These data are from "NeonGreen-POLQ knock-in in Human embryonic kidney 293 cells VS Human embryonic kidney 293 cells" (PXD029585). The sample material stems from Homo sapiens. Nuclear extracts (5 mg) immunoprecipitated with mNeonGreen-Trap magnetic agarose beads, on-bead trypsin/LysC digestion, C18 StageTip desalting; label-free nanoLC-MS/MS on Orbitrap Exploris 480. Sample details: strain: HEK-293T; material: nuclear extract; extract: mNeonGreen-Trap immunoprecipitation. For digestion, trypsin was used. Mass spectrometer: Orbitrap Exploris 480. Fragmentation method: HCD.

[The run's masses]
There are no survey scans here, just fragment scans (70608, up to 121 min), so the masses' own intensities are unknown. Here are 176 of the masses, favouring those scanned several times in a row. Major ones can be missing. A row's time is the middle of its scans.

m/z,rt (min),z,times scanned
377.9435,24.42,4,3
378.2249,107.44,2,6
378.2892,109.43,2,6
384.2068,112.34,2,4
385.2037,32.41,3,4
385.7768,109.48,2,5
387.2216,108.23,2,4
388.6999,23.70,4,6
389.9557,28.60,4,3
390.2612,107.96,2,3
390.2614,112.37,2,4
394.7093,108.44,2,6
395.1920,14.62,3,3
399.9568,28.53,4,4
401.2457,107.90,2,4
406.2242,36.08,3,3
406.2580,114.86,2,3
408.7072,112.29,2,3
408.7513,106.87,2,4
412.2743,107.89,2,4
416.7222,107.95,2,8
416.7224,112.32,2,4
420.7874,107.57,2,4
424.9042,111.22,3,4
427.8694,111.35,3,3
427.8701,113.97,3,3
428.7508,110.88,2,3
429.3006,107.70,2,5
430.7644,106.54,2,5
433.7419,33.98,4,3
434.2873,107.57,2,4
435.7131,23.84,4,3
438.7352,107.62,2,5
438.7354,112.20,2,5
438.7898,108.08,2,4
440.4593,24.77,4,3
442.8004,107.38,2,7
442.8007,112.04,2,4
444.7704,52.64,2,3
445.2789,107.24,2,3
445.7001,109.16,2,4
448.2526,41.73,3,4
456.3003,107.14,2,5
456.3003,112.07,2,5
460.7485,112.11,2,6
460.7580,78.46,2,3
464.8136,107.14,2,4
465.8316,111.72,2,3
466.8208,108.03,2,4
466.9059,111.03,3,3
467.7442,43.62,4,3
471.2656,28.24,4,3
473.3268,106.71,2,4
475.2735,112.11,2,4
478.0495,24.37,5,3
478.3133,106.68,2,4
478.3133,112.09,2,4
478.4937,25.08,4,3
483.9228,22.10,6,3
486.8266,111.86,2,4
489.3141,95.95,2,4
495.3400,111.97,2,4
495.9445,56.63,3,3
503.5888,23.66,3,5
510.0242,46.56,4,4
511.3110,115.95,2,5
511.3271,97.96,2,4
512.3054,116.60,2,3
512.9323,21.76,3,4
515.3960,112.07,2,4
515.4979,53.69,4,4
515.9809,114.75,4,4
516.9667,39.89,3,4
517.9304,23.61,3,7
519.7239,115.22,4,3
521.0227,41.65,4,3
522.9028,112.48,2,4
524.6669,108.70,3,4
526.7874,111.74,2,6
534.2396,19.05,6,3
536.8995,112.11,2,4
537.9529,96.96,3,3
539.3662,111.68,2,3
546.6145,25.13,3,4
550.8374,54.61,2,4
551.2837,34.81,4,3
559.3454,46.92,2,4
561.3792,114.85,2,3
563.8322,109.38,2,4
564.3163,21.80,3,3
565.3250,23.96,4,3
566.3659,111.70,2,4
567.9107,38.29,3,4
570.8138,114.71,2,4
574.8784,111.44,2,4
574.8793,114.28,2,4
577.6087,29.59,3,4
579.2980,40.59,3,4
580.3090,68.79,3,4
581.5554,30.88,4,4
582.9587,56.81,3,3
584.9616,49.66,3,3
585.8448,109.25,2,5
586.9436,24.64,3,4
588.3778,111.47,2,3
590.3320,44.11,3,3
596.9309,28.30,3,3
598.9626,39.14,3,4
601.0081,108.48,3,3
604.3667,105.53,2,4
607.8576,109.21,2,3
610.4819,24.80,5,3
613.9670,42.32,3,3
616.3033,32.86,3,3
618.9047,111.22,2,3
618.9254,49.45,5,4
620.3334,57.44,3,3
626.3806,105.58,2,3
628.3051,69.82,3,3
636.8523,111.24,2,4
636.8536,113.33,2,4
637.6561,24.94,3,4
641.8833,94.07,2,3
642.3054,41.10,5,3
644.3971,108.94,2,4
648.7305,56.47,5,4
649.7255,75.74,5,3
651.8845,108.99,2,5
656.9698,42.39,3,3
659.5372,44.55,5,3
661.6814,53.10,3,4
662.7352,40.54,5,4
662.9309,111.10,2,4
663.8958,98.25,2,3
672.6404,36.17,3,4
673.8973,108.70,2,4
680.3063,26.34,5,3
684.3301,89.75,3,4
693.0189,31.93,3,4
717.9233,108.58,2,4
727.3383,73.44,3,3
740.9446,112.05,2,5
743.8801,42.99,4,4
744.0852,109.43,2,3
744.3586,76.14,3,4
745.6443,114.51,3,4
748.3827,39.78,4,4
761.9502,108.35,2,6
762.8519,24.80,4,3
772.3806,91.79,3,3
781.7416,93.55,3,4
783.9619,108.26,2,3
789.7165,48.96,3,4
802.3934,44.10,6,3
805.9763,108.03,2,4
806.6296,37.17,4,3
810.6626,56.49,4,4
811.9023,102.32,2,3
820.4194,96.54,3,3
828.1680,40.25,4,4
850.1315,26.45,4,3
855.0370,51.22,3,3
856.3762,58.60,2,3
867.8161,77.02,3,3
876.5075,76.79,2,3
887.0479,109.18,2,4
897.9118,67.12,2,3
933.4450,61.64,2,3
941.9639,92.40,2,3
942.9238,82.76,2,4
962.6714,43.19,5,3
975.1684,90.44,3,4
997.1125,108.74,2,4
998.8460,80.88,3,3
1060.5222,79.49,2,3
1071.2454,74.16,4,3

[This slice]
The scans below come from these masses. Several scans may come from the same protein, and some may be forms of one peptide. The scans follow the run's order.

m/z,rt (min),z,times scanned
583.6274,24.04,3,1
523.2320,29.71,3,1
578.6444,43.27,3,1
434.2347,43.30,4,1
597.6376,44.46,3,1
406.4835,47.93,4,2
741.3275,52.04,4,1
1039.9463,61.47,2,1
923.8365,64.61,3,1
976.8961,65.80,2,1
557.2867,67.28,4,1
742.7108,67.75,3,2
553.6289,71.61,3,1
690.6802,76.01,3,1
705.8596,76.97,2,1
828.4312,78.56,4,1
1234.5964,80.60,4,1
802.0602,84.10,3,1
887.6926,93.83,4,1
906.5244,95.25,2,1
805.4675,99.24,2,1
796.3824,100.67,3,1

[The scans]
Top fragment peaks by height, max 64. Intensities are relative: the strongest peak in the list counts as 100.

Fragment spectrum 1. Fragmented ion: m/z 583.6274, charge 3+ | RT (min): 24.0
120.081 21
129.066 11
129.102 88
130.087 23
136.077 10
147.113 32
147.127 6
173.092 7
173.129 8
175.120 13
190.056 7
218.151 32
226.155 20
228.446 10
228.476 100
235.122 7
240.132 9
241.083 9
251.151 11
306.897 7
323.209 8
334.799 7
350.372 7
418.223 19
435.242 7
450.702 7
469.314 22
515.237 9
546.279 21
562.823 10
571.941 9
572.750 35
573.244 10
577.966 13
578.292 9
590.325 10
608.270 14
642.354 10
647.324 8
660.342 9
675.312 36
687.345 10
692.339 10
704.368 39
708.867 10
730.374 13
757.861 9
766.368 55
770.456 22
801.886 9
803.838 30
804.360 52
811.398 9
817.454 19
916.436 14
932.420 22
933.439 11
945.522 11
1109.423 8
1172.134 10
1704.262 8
Explained peaks:
- y1 +K, 147.113
- y2 +A, 218.151
- y5 +TRD, 590.325
- y6 +N, 704.368
- y7 +I, 817.454
- y8 +Q, 945.522
- b2(2+) +RN, 136.077
- b3 +F, 418.223
- b4 +Q, 546.279
- b5 +E, 675.312
- b6 +E, 804.360
- b7 +Q, 932.420
- b12(2+), 766.368
- b13(2+) +A, 801.886
- y1-18, 129.102
- y1-17, 130.087
- y6-17, 687.345
- b12-17(2+), 757.861
- a5, 647.324
- imm. F, 120.081
Proposed peptides:
1. RNFQEEQINTRDAK: confident
Protein: DnaJ homolog subfamily C member 10 (DNAJC10, Q8IXB1)

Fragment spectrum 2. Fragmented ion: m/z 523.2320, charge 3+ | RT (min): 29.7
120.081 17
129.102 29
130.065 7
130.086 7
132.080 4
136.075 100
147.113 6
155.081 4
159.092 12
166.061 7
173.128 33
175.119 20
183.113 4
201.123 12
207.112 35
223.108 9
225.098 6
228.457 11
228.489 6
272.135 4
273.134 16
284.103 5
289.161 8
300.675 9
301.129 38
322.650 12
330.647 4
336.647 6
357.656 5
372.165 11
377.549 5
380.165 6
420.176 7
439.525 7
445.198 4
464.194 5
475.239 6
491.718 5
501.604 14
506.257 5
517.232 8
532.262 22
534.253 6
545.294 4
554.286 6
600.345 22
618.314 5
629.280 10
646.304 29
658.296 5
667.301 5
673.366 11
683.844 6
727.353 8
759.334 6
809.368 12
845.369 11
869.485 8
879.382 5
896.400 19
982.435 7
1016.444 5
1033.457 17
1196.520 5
Explained peaks:
- y1 +R, 175.119
- y2 +N, 289.161
- y3 +W, 475.239
- y4 +G, 532.262
- y5 +N, 646.304
- y6 +Y, 809.368
- y7 +S, 896.400
- y8 +H, 1033.457
- y8(2+), 517.232
- y9 +Y, 1196.520
- y10(3+) +H, 445.198
- b3 +AYH, 372.165
- b5(2+) +YH, 336.647
- b6(2+) +S, 380.165
- y2-17, 272.135
- y5-17, 629.280
- a2, 207.112
- int. HS, 225.098
- int. YH-28, 273.134
- int. YH, 301.129
- int. YHY, 464.194
- imm. Y, 136.075
- imm. W, 159.092
Proposed peptides:
1. AYHYHSYNGWNR: confident
Protein: DnaJ homolog subfamily C member 10 (DNAJC10, Q8IXB1)

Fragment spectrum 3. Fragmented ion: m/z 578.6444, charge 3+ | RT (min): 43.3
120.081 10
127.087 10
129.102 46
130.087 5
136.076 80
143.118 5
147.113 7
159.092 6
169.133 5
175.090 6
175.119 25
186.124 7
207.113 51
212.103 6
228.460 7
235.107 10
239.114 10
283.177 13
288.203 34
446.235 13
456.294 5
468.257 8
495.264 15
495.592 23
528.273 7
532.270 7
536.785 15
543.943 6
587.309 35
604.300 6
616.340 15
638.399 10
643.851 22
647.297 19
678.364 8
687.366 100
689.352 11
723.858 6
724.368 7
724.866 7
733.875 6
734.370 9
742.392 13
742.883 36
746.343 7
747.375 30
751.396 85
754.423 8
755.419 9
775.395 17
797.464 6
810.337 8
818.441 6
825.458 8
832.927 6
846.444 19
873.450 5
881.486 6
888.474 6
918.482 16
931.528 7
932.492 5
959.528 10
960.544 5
Explained peaks:
- y1 +R, 175.119
- y2 +L, 288.203
- y4 +ED, 532.270
- y5 +D, 647.297
- y6 +K, 775.395
- y7 +L, 888.474
- b6, 747.375
- b7 +V, 846.444
- b8 +L, 959.528
- b12(2+), 723.858
- a8, 931.528
- imm. Y, 136.076
Proposed peptides:
1. INRAYEVLKDEDLR: confident
Protein: DnaJ homolog subfamily C member 10 (DNAJC10, Q8IXB1)

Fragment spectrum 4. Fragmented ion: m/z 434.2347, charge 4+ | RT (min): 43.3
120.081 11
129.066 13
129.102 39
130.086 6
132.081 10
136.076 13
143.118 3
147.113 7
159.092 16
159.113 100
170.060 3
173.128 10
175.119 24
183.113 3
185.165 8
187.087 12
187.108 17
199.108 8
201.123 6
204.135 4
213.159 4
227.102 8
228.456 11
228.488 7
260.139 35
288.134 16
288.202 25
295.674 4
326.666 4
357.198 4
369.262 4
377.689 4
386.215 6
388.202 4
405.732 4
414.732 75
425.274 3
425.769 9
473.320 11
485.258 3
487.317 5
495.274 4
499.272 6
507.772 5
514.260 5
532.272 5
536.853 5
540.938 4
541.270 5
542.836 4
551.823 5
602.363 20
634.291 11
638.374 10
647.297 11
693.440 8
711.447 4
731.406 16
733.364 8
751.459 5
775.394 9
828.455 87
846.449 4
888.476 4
The same neutral mass as scan 3, in a different charge state and at about the same time. Shared peaks include scan 3's b7, y1, y2, y4, y5, y6 and y7.
Explained peaks:
- y1 +R, 175.119
- y2 +L, 288.202
- y4 +ED, 532.272
- y5 +D, 647.297
- y6 +K, 775.394
- y6(2+), 388.202
- y7 +L, 888.476
- b7, 846.449
- y4-18, 514.260
- imm. Y, 136.076
Proposed peptides:
1. INRAYEVLKDEDLR: probable
Protein: DnaJ homolog subfamily C member 10 (DNAJC10, Q8IXB1)
Probably co-isolated: SVTWPEEGKLR, charge 3, m/z 434.57; its peaks: b2 187.108, y4 473.320, y5 602.363, y6 731.406, y7 828.455

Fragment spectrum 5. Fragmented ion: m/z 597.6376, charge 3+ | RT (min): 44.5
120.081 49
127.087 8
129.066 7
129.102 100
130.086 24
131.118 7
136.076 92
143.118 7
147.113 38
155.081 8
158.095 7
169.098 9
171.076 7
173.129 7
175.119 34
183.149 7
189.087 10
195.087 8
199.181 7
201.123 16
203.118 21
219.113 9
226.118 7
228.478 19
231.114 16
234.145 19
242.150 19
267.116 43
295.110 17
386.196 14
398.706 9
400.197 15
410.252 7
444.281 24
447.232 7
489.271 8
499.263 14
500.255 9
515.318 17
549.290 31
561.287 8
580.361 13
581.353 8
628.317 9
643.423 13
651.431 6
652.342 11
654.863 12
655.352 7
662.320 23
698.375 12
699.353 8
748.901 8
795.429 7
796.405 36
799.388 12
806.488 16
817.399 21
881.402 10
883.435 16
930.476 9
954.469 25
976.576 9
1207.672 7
Explained peaks:
- y1 +K, 147.113
- y2 +S, 234.145
- y4 +PL, 444.281
- y5 +A, 515.318
- y6 +K, 643.423
- y7 +Y, 806.488
- y9 +GL, 976.576
- y12 +GSS, 1207.672
- y13(2+) +T, 654.863
- y14(2+) +S, 698.375
- y15(2+) +T, 748.901
- b2 +M[Oxidation]F, 295.110
- y1-18, 129.102
- y1-17, 130.086
- b2-64, 231.114
- a2, 267.116
- imm. F, 120.081
- imm. Y, 136.076
Proposed peptides:
1. M[Oxidation]FTSTGSSGLYKAPLSK: confident
Protein: Ubiquitin-associated domain-containing protein 2 (UBAC2, Q8NBM4)

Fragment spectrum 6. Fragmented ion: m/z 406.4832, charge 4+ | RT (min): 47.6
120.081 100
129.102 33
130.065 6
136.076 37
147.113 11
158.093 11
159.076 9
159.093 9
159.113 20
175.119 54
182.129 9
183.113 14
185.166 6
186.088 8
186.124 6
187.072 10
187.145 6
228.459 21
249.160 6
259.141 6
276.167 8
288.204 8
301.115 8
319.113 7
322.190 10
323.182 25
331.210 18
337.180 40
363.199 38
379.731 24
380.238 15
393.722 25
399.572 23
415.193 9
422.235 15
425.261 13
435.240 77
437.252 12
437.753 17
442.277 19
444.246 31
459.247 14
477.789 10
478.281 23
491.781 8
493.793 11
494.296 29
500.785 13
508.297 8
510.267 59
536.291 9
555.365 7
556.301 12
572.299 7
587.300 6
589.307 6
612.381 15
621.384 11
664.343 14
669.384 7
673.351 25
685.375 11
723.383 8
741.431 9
Explained peaks:
- y1 +R, 175.119
- y2 +T, 276.167
- y3 +S, 363.199
- y4 +F, 510.267
- b4, 536.291
- b5 +H, 673.351
- b5(2+), 337.180
- b6(2+) +L, 393.722
- b7(2+) +T, 444.246
- b8(2+) +L, 500.785
- y1-17, 158.093
- y2-17, 259.141
- b7-18(2+), 435.240
- b8-18(2+), 491.781
- a4, 508.297
- imm. F, 120.081
Proposed peptides:
1. HRLEHLTLIFSTR: confident
Protein: Isoform 2 of Phosphatidylinositol N-acetylglucosaminyltransferase subunit Q (PIGQ, Q9BRB3-2) (or a close relative)

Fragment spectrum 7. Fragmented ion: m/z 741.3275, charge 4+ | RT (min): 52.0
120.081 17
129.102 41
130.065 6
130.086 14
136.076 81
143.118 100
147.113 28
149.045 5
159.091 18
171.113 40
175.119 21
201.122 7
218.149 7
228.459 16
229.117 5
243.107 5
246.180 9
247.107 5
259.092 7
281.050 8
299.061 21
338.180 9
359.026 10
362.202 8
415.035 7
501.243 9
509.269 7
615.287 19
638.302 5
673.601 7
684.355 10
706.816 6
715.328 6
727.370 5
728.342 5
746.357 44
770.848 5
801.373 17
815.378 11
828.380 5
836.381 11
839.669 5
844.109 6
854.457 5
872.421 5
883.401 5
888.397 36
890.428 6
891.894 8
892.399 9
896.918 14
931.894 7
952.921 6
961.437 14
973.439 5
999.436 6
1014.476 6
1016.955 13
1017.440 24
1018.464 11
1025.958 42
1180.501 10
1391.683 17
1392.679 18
Explained peaks:
- y1 +R, 175.119
- y2 +Y, 338.180
- y3 +Y, 501.243
- y4 +N, 615.287
- y5 +W, 801.373
- y6 +S, 888.397
- y7 +E, 1017.440
- y8 +Y, 1180.501
- b12(2+), 706.816
- b13(2+) +Q, 770.848
- b16(2+) +GGQ, 891.894
- b17(2+) +Y, 973.439
- y7-18, 999.436
- int. QGG, 243.107
- imm. Y, 136.076
- imm. W, 159.091
- b16(2+) iso1, 892.399
Proposed peptides:
1. YDKYGEKGLEDNQGGQYESWNYYR: probable
Protein: DnaJ homolog subfamily C member 10 (DNAJC10, Q8IXB1)

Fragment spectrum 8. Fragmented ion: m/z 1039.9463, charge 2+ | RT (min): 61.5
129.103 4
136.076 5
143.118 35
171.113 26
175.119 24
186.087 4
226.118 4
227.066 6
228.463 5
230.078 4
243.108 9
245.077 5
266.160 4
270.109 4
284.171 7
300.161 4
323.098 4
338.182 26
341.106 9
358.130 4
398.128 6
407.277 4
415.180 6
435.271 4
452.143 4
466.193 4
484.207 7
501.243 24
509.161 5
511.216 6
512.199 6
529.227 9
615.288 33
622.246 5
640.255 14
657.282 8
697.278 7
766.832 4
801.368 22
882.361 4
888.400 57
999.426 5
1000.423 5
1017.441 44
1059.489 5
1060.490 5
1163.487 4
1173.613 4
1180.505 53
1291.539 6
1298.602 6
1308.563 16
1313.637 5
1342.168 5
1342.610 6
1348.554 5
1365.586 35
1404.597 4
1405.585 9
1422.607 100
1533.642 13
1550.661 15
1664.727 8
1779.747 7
Relative to scan 7, the neutral mass is about 883.40 Da lighter. Shared peaks include scan 7's y1, y2, y3, y4, y5, y6, y7 and y8.
Explained peaks:
- y1 +R, 175.119
- y2 +Y, 338.182
- y3 +Y, 501.243
- y4 +N, 615.288
- y5 +W, 801.368
- y6 +S, 888.400
- y7 +E, 1017.441
- y8 +Y, 1180.505
- y9 +Q, 1308.563
- y10 +G, 1365.586
- y11 +G, 1422.607
- y12 +Q, 1550.661
- y14 +DN, 1779.747
- b2 +GL, 171.113
- b4 +ED, 415.180
- b5 +N, 529.227
- b6 +Q, 657.282
- y7-18, 999.426
- y7-17, 1000.423
- y8-17, 1163.487
- y9-17, 1291.539
- y10-17, 1348.554
- y11-18, 1404.597
- y11-17, 1405.585
- y12-17, 1533.642
- y12-18(2+), 766.832
- b5-18, 511.216
- b5-17, 512.199
- b6-17, 640.255
- b7-17, 697.278
- b9-17, 882.361
- a2, 143.118
- int. QG, 186.087
- int. ED-18, 227.066
- int. DN, 230.078
- int. NQ, 243.108
- int. ED, 245.077
- imm. Y, 136.076
Proposed peptides:
1. GLEDNQGGQYESWNYYR: confident
Protein: DnaJ homolog subfamily C member 10 (DNAJC10, Q8IXB1)

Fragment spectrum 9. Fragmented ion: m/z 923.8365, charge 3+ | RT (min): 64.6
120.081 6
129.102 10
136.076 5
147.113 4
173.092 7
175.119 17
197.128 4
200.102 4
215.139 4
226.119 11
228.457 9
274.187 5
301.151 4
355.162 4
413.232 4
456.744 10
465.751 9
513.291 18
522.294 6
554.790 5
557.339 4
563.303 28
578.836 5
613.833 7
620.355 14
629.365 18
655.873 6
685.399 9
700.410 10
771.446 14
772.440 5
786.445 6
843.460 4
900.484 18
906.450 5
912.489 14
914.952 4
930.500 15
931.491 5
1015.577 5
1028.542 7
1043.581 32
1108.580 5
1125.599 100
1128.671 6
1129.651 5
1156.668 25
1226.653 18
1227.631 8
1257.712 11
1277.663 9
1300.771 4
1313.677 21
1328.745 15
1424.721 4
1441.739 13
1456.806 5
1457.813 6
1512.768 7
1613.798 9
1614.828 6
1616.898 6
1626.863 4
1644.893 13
Explained peaks:
- y1 +R, 175.119
- y2 +V, 274.187
- y5 +NQL, 629.365
- y6 +A, 700.410
- y7 +A, 771.446
- y8 +E, 900.484
- y9 +Q, 1028.542
- y10 +P, 1125.599
- y10(2+), 563.303
- y11 +T, 1226.653
- y11(2+), 613.833
- y12 +S, 1313.677
- y13 +Q, 1441.739
- y14 +A, 1512.768
- b5, 557.339
- b7 +GA, 685.399
- b8 +T, 786.445
- b9 +G, 843.460
- b10 +S, 930.500
- b10(2+), 465.751
- b11 +L, 1043.581
- b11(2+), 522.294
- b12 +I, 1156.668
- b12(2+), 578.836
- b13 +T, 1257.712
- b14 +A, 1328.745
- b15 +Q, 1456.806
- b17 +ST, 1644.893
- y10-17, 1108.580
- y10-17(2+), 554.790
- y13-17, 1424.721
- b9-18(2+), 413.232
- b10-18, 912.489
- b10-18(2+), 456.744
- b11-18(2+), 513.291
- b13-18(2+), 620.355
- b14-18(2+), 655.873
- b17-18, 1626.863
- a12, 1128.671
- a17, 1616.898
- int. AT, 173.092
- int. IT-18, 197.128
- int. AQ, 200.102
- int. IT, 215.139
- int. PQ, 226.119
- int. TAQ, 301.151
- int. PQE, 355.162
- b15 iso1, 1457.813
Proposed peptides:
1. RLSSLGATGSLITAQSTPQEAANQLVR: confident
Protein: Protein NYNRIN (NYNRIN, Q9P2P1)

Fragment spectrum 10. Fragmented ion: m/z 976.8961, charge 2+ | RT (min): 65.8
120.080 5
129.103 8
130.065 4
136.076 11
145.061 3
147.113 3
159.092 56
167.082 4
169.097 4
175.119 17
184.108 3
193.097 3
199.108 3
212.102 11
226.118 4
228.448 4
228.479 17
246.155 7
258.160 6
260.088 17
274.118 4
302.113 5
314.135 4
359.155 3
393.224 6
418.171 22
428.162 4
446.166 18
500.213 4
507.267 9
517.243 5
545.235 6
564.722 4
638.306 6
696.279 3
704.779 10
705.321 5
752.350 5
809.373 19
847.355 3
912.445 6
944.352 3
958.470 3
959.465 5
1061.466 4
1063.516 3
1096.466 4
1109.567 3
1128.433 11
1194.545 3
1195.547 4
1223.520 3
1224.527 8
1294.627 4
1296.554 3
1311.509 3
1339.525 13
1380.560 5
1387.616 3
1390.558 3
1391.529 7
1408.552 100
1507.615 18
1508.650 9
Explained peaks:
- y1 +R, 175.119
- y2 +A, 246.155
- y3 +F, 393.224
- y4 +N, 507.267
- y5 +M, 638.306
- y6 +N, 752.350
- y7 +G, 809.373
- y13, 1408.552
- y13(2+), 704.779
- y14 +V, 1507.615
- y15(2+) +W, 847.355
- b2 +SG, 145.061
- b3 +D, 260.088
- b4 +W, 446.166
- b5 +V, 545.235
- y13-17, 1391.529
- a4, 418.171
- a5, 517.243
- int. PS[Dehydrated], 167.082
- int. NP-28, 184.108
- int. NP, 212.102
- int. DW-28, 274.118
- int. DW, 302.113
- int. CP[Oxidation]NP, 428.162
- imm. F, 120.080
- imm. W, 159.092
Proposed peptides:
1. SGDWVCP[Oxidation]NPS[Dehydrated]CGNMNFAR: possible
2. SGDWVCPNP[Oxidation]S[Dehydrated]CGNMNFAR: possible
The peaks do not settle the modification site.
Protein: TATA-binding protein-associated factor 2N (TAF15, Q92804)

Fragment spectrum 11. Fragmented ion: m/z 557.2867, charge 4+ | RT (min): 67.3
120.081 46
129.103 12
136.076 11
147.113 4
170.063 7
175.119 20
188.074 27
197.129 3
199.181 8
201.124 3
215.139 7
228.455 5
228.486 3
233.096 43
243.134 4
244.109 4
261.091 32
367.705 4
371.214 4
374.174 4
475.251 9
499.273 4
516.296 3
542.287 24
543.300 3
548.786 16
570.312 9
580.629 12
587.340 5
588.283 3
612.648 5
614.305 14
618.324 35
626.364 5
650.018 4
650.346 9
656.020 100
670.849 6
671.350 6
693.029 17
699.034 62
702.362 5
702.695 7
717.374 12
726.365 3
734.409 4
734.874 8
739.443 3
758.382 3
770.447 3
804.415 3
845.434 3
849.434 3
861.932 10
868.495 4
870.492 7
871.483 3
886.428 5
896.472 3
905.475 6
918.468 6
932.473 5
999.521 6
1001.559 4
Explained peaks:
- y1 +R, 175.119
- y4 +QGR, 516.296
- y5 +A, 587.340
- y6 +F, 734.409
- y6(2+), 367.705
- y8(2+) +SQ, 475.251
- y9(2+) +F, 548.786
- y10(2+) +M, 614.305
- y11(2+) +L, 670.849
- y12(2+) +Q, 734.874
- y13(3+) +R, 542.287
- y14(3+) +D, 580.629
- y15(3+) +L, 618.324
- y16(3+) +L, 656.020
- y17(3+) +E, 699.034
- b2 +ME, 261.091
- b3 +L, 374.174
- b6 +LDR, 758.382
- b8 +QL, 999.521
- y3-17, 371.214
- y4-17, 499.273
- y5-17, 570.312
- y6-17, 717.374
- y7-17, 845.434
- y8-17, 932.473
- y12-17(2+), 726.365
- y13-17(2+), 804.415
- y14-17(2+), 861.932
- y15-17(2+), 918.468
- a2, 233.096
- int. EL-28, 215.139
- int. EL, 243.134
- imm. F, 120.081
- y11(2+) iso1, 671.350
Proposed peptides:
1. MELLDRQLMFSQFAQGRR: confident
Protein: Ubiquitin-associated domain-containing protein 2 (UBAC2, Q8NBM4)

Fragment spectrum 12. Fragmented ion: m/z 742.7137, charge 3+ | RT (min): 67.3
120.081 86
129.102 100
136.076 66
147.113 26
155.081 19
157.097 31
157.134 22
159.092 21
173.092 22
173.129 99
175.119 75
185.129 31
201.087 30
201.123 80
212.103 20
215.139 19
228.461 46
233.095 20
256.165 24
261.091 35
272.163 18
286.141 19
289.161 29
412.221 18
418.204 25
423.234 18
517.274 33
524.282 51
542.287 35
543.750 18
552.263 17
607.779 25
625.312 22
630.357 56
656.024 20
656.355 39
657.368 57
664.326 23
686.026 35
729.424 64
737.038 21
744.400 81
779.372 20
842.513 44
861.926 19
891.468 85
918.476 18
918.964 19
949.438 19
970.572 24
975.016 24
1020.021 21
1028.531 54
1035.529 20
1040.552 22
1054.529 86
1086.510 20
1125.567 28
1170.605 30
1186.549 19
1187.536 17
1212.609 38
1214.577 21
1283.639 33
The same neutral mass as scan 11, in a different charge state and at about the same time. The peaks in common include scan 11's b2, y1 and y16(3+).
Explained peaks:
- y1 +R, 175.119
- y16(3+), 656.024
- b2 +ME, 261.091
- y14-17(2+), 861.926
- y15-17(2+), 918.476
- y16-17(2+), 975.016
- a2, 233.095
- parent-17(3+), 737.038
- imm. F, 120.081
- y16(3+) iso1, 656.355
Proposed peptides:
1. MELLDRQLMFSQFAQGRR: possible
Protein: Ubiquitin-associated domain-containing protein 2 (UBAC2, Q8NBM4), if the peptide is right

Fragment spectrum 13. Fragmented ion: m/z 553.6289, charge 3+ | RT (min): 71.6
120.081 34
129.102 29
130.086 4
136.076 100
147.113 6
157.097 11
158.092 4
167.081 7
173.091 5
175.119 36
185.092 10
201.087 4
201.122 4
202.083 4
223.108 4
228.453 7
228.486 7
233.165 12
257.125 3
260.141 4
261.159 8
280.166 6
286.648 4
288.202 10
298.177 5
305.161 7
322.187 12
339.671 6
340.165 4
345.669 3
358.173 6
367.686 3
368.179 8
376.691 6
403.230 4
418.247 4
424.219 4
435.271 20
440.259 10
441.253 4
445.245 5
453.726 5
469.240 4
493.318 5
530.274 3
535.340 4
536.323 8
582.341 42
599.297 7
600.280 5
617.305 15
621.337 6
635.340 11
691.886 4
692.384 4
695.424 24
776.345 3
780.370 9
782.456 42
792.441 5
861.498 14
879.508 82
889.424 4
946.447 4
Explained peaks:
- y1 +R, 175.119
- y2 +F, 322.187
- y3 +I, 435.271
- y4 +F, 582.341
- y5 +L, 695.424
- y6 +S, 782.456
- y7 +P, 879.508
- y7(2+), 440.259
- b2 +MK, 260.141
- b5 +GVN, 530.274
- b6 +S, 617.305
- b7 +Y, 780.370
- y1-17, 158.092
- y2-17, 305.161
- y3-17, 418.247
- y7-18, 861.498
- b5-17(2+), 257.125
- b6-18, 599.297
- b6-17, 600.280
- b9-18, 946.447
- int. GV-28, 129.102
- int. GV, 157.097
- int. PS-18, 167.081
- int. PS, 185.092
- int. SL, 201.122
- int. NS, 202.083
- int. LF-28, 233.165
- int. LF, 261.159
- int. PSL-18, 280.166
- int. PSL, 298.177
- int. GVNS, 358.173
- int. PSLF, 445.245
- imm. F, 120.081
- imm. Y, 136.076
Proposed peptides:
1. MKGVNSYPSLFIFR: confident
Protein: DnaJ homolog subfamily C member 10 (DNAJC10, Q8IXB1)

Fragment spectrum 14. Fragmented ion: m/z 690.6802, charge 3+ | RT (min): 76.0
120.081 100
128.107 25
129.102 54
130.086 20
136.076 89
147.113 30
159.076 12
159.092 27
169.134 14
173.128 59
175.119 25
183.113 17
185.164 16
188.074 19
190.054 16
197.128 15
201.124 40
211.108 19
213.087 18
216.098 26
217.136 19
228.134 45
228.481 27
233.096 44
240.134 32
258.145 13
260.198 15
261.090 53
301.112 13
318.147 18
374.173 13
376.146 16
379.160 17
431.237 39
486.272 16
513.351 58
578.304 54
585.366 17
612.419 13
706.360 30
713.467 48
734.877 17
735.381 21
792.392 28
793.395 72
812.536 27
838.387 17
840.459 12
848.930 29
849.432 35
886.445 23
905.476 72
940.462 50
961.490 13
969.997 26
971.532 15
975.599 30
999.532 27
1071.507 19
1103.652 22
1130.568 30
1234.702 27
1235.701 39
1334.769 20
Against scan 11, the neutral mass is about 156.10 Da lighter. Shared peaks include scan 11's b2, b3, b8 and y1. Moved by the same mass: that scan's y5 to 431.237 (y4 here), y6 to 578.304 (y5 here).
Explained peaks:
- y1 +R, 175.119
- y4 +AQG, 431.237
- y5 +F, 578.304
- y6 +Q, 706.360
- y7 +S, 793.395
- y8 +F, 940.462
- y9 +M, 1071.507
- y12(2+) +RQL, 734.877
- y13(2+) +D, 792.392
- y14(2+) +L, 848.930
- y15(2+) +L, 905.476
- y16(2+) +E, 969.997
- b2 +ME, 261.090
- b3 +L, 374.173
- b7, 886.445
- b8 +L, 999.532
- b9 +M, 1130.568
- y16-17(2+), 961.490
- a2, 233.096
- a8, 971.532
- int. SQ, 216.098
- imm. F, 120.081
- y12(2+) iso1, 735.381
- y14(2+) iso1, 849.432
Proposed peptides:
1. MELLDRQLMFSQFAQGR: confident
Protein: Ubiquitin-associated domain-containing protein 2 (UBAC2, Q8NBM4)
Probably co-isolated: VTGVTNYVMQYVTVPLRK, charge 3, m/z 690.05; its peaks: y1 147.113, b2 201.124, b3 258.145, y4 513.351, y5 612.419, y6 713.467, y7 812.536, y8 975.599, y9 1103.652, y10 1234.702

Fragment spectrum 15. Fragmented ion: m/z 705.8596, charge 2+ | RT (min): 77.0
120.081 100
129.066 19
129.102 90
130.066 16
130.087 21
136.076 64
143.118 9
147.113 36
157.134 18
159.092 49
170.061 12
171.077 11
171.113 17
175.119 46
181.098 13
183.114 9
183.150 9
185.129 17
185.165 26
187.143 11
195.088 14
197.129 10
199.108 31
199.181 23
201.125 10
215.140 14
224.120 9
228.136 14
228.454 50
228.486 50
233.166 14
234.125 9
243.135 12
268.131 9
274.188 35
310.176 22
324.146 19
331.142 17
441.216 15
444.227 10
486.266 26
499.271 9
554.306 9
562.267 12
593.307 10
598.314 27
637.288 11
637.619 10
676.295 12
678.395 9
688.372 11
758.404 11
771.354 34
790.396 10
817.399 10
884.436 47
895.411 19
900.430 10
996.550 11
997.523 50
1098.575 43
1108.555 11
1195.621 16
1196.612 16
Explained peaks:
- y1 +K, 147.113
- y2 +Y, 310.176
- y3 +M, 441.216
- y4 +L, 554.306
- y6 +NC, 771.354
- y7 +L, 884.436
- y8 +L, 997.523
- y9 +T, 1098.575
- y10 +P, 1195.621
- y10(2+), 598.314
- b2 +AG, 129.066
- y1-18, 129.102
- y1-17, 130.087
- int. LNC, 331.142
- int. LLNC, 444.227
- imm. Y, 136.076
Proposed peptides:
1. AGSPTLLNCLMYK: confident
Protein: Dolichyl-diphosphooligosaccharide--protein glycosyltransferase subunit STT3B (STT3B, Q8TCJ2)

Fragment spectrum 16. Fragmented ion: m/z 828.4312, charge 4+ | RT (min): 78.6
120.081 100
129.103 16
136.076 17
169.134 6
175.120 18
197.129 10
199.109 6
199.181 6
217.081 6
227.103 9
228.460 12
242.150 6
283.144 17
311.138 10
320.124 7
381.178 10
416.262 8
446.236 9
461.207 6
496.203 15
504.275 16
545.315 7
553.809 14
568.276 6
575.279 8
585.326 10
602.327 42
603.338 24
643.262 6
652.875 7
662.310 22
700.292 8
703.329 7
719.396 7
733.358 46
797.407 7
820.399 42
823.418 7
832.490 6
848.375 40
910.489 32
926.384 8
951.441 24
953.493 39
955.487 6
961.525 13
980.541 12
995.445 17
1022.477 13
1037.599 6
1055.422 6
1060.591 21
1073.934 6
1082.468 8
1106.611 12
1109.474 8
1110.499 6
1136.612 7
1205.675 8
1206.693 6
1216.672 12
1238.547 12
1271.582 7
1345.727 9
Explained peaks:
- y1 +R, 175.120
- y3 +LQ, 416.262
- y5 +GE, 602.327
- y7 +SM, 820.399
- y8 +M, 951.441
- y9 +A, 1022.477
- y11 +SE, 1238.547
- b5, 585.326
- b7 +PD, 797.407
- b8 +L, 910.489
- b9(2+) +P, 504.275
- b10 +V, 1106.611
- b10(2+), 553.809
- b11 +V, 1205.675
- b11(2+), 603.338
- b12(2+) +V, 652.875
- b18(2+), 980.541
- b21-17(2+), 1136.612
- a2, 199.181
Proposed peptides:
1. LLDKDPDLPVVVVANKQDLSEAMSMGELQR: confident
Protein: ADP-ribosylation factor-like protein 10 (ARL10, Q8N8L6)

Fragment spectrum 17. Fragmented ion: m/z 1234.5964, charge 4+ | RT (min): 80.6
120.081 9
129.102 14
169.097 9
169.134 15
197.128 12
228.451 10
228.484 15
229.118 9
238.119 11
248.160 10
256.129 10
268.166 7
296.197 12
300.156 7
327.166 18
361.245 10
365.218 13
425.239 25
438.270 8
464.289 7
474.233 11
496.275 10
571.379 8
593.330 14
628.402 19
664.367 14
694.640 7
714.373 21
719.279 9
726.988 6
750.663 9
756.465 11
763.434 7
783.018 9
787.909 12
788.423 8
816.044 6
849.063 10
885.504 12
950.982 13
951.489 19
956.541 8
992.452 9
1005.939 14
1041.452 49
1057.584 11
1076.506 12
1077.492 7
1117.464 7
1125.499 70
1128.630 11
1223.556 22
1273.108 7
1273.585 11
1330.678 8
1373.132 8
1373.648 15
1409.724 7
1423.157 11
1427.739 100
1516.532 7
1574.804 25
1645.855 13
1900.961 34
Explained peaks: none made
Proposed peptides: none found

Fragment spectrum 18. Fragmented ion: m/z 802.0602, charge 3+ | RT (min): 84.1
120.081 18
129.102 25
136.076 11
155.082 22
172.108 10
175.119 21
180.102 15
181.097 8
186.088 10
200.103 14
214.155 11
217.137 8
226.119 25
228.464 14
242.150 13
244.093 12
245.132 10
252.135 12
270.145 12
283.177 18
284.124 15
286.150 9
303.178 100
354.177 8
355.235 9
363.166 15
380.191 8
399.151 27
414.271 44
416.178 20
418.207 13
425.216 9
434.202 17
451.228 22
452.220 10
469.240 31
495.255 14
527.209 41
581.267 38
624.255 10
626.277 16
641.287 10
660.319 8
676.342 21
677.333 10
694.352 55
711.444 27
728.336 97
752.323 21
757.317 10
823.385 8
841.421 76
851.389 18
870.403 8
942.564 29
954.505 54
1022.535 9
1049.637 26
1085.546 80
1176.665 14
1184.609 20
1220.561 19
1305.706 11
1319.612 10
Explained peaks:
- y1 +R, 175.119
- y2 +Q, 303.178
- y3 +D, 418.207
- y4 +Y, 581.267
- y5 +F, 728.336
- y6 +I, 841.421
- y7 +L, 954.505
- y8 +M, 1085.546
- y9 +V, 1184.609
- b2 +QA, 200.103
- b5 +PTA, 469.240
- b8 +PGA, 694.352
- b13, 1220.561
- b14 +V, 1319.612
- y2-17, 286.150
- b4-18, 380.191
- b5-18, 451.228
- b8-18, 676.342
- a2, 172.108
- int. PG, 155.082
- int. ML-28, 217.137
- int. APG, 226.119
- int. DQ, 244.093
- int. ML, 245.132
- int. APT-18, 252.135
- int. APT, 270.145
- int. PGE, 284.124
- int. PGED, 399.151
- int. PTAPGA, 495.255
- int. PGEDQ, 527.209
- int. PGEDQV, 626.277
- imm. F, 120.081
- imm. Y, 136.076
Proposed peptides:
1. QAPTAPGAPGEDQVMLIFYDQR: confident
Protein: Isoform 2 of Phosphatidylinositol N-acetylglucosaminyltransferase subunit Q (PIGQ, Q9BRB3-2) (or a close relative)
Probably co-isolated: QILLGPNTGLSGGM[Oxidation]PGALPSLPGKI, charge 3, m/z 802.12; its peaks: b2 242.150, b3 355.235, y4 414.271, y7 711.444, y11 1049.637

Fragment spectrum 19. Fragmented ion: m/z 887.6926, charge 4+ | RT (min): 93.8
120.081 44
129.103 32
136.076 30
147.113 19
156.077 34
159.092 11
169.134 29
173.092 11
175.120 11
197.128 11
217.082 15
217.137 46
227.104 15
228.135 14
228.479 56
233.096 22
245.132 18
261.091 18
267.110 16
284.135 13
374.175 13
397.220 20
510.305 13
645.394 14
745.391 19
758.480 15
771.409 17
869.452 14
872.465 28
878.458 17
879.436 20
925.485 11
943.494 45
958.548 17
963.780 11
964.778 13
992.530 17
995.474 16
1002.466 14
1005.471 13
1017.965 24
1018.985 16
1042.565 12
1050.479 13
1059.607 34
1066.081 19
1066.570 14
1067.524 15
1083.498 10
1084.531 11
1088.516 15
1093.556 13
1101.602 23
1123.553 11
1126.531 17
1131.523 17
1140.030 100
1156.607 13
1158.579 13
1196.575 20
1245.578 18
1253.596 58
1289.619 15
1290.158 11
Explained peaks:
- y1 +H, 156.077
- y2 +Q, 284.135
- y3 +L, 397.220
- y4 +L, 510.305
- y6 +NF, 771.409
- y7 +T, 872.465
- y8 +A, 943.494
- y9 +V, 1042.565
- y10 +N, 1156.607
- b2 +LM, 245.132
- b3 +E, 374.175
- b21(2+), 1140.030
- b22(2+) +L, 1196.575
- b23(2+) +N, 1253.596
- y2-17, 267.110
- y8-18, 925.485
- y24-17(2+), 1290.158
- b21-17(2+), 1131.523
- a2, 217.137
- int. AT, 173.092
- int. LN, 228.135
- int. ME-28, 233.096
- int. ME, 261.091
- imm. F, 120.081
Proposed peptides:
1. LMEMGFSRGDALEALRASNNDLNVATNFLLQH: probable
Protein: Ubiquitin-associated domain-containing protein 2 (UBAC2, Q8NBM4)

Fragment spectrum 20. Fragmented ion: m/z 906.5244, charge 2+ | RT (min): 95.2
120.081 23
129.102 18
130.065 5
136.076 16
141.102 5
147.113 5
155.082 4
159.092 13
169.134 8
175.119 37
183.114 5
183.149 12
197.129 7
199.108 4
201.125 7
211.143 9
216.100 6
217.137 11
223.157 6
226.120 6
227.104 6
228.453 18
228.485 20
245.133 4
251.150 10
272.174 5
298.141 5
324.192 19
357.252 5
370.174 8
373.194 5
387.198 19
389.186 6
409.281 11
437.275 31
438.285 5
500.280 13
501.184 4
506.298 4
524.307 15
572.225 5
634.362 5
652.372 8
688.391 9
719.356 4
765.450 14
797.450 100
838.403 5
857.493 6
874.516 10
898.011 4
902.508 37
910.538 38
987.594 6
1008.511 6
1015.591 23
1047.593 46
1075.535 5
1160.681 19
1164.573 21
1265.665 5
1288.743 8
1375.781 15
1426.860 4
Explained peaks:
- y1 +R, 175.119
- y3 +PD, 387.198
- y4 +L, 500.280
- y7 +PTV, 797.450
- y8 +L, 910.538
- y9 +H, 1047.593
- y10 +L, 1160.681
- y11 +Q, 1288.743
- y12 +S, 1375.781
- y12(2+), 688.391
- b3 +[Gln->pyro-Glu]-QVL, 324.192
- b4 +L, 437.275
- b5 +S, 524.307
- b6 +Q, 652.372
- b7 +L, 765.450
- b8 +H, 902.508
- b9 +L, 1015.591
- y3-17, 370.174
- b5-18, 506.298
- b6-18, 634.362
- a2, 183.114
- a4, 409.281
- a8, 874.516
- a9, 987.594
- parent-17(2+), 898.011
- int. LP-28, 183.149
- int. PT, 199.108
- int. LS, 201.125
- int. LP, 211.143
- int. SQ, 216.100
- int. LH-28, 223.157
- int. LH, 251.150
Proposed peptides:
1. [Gln->pyro-Glu]-QVLLSQLHLPTVLPDR: confident
Protein: Isoform 2 of Phosphatidylinositol N-acetylglucosaminyltransferase subunit Q (PIGQ, Q9BRB3-2) (or a close relative)

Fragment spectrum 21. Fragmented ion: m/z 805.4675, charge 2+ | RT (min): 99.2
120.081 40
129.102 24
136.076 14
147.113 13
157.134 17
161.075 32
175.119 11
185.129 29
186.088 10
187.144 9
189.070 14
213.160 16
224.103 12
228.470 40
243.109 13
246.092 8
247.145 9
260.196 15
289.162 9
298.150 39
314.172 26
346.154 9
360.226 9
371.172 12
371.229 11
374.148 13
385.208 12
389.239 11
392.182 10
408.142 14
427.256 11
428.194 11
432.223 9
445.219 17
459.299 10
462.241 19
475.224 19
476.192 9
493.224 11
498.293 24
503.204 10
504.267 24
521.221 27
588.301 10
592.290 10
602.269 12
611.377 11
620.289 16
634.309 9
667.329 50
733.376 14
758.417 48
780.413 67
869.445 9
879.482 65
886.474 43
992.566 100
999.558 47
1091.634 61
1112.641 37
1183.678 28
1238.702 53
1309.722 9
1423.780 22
Explained peaks:
- y1 +R, 175.119
- y2 +N, 289.162
- y4 +GE, 475.224
- y7 +GLL, 758.417
- y8 +Q, 886.474
- y9 +L, 999.558
- y10 +L, 1112.641
- y11 +A, 1183.678
- b2 +AL, 185.129
- b3 +E, 314.172
- b4 +L, 427.256
- b5 +A, 498.293
- b6 +L, 611.377
- y8-17, 869.445
- a2, 157.134
Proposed peptides:
1. ALELALLQGLLGENR: confident
Protein: Protein NYNRIN (NYNRIN, Q9P2P1)
Probably co-isolated: GMGGAFVLVLYDEIK, charge 2, m/z 806.42; its peaks: y1 147.113, b2 189.070, b3 246.092, y2 260.196, b5 374.148, y3 389.239, y4 504.267, b6 521.221, b7 620.289, y5 667.329, y6 780.413, y7 879.482, y8 992.566, y9 1091.634, y10 1238.702, y13 1423.780

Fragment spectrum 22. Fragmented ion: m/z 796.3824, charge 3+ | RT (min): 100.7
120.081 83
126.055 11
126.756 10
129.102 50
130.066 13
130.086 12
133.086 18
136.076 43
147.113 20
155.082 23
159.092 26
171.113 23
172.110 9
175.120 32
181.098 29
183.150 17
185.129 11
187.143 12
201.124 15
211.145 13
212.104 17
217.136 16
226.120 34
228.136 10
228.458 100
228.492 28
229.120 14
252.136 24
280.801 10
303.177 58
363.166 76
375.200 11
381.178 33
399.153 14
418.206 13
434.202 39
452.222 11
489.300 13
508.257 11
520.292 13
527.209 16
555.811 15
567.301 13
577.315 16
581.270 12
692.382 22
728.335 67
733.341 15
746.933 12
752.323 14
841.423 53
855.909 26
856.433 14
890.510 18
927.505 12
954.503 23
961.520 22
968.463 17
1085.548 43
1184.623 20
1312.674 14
Relative to scan 18, the neutral mass is about 17.03 Da lighter. The peaks in common include that scan's y2, y3, y4, y5, y6, y7, y8 and y9.
Explained peaks:
- y1 +R, 175.120
- y2 +Q, 303.177
- y3 +D, 418.206
- y4 +Y, 581.270
- y5 +F, 728.335
- y6 +I, 841.423
- y7 +L, 954.503
- y8 +M, 1085.548
- y9 +V, 1184.623
- y10 +Q, 1312.674
- y14(2+), 855.909
- y17(2+) +PGA, 968.463
- b4, 381.178
- b5 +A, 452.222
- b4-18, 363.166
- b5-18, 434.202
- a2, 155.082
- a3, 252.136
- int. APG, 226.120
- int. QV, 228.136
- int. PGED, 399.153
- int. PGEDQ, 527.209
- imm. F, 120.081
- imm. Y, 136.076
Proposed peptides:
1. [Gln->pyro-Glu]-QAPTAPGAPGEDQVMLIFYDQR: confident
Protein: Isoform 2 of Phosphatidylinositol N-acetylglucosaminyltransferase subunit Q (PIGQ, Q9BRB3-2) (or a close relative)

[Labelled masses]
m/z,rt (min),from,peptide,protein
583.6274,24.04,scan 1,RNFQEEQINTRDAK,DNAJC10
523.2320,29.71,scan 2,AYHYHSYNGWNR,DNAJC10
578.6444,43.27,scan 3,INRAYEVLKDEDLR,DNAJC10
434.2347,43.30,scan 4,INRAYEVLKDEDLR,DNAJC10
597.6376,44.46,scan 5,M[Oxidation]FTSTGSSGLYKAPLSK,UBAC2
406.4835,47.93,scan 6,HRLEHLTLIFSTR,PIGQ (or a close relative)
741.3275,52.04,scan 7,YDKYGEKGLEDNQGGQYESWNYYR,DNAJC10
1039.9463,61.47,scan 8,GLEDNQGGQYESWNYYR,DNAJC10
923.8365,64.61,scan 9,RLSSLGATGSLITAQSTPQEAANQLVR,NYNRIN
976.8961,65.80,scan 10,SGDWVCP[Oxidation]NPS[Dehydrated]CGNMNFAR (site uncertain),TAF15
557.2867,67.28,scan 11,MELLDRQLMFSQFAQGRR,UBAC2
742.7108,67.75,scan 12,MELLDRQLMFSQFAQGRR (uncertain),"UBAC2, if the peptide is right"
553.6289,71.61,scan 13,MKGVNSYPSLFIFR,DNAJC10
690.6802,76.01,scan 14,MELLDRQLMFSQFAQGR,UBAC2
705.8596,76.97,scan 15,AGSPTLLNCLMYK,STT3B
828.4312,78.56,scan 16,LLDKDPDLPVVVVANKQDLSEAMSMGELQR,ARL10
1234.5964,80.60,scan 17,unknown,-
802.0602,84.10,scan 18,QAPTAPGAPGEDQVMLIFYDQR,PIGQ (or a close relative)
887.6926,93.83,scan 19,LMEMGFSRGDALEALRASNNDLNVATNFLLQH,UBAC2
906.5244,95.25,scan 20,[Gln->pyro-Glu]-QVLLSQLHLPTVLPDR,PIGQ (or a close relative)
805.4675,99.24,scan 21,ALELALLQGLLGENR,NYNRIN
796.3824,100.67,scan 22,[Gln->pyro-Glu]-QAPTAPGAPGEDQVMLIFYDQR,PIGQ (or a close relative)

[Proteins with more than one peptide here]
- Scans 1, 2, 3, 4, 7, 8 and 13: 6 peptides of DnaJ homolog subfamily C member 10 (DNAJC10, Q8IXB1). These scans cover residues 80-93, 96-119, 195-208, 644-655 and 756-769 of its 793 residues.
- Scans 5, 11, 14 and 19: 4 peptides of Ubiquitin-associated domain-containing protein 2 (UBAC2, Q8NBM4). These scans cover residues 1-17, 247-264 and 313-344 of its 344 residues. Scan 12 may belong here too.
- Scans 6, 18, 20 and 22: 3 peptides of Isoform 2 of Phosphatidylinositol N-acetylglucosaminyltransferase subunit Q (PIGQ, Q9BRB3-2). These scans cover residues 113-150 and 252-264 of its 581 residues. Each could also come from a close relative.
- Scans 9 and 21: 2 peptides of Protein NYNRIN (NYNRIN, Q9P2P1). These scans cover residues 260-286 and 1269-1283 of its 1898 residues.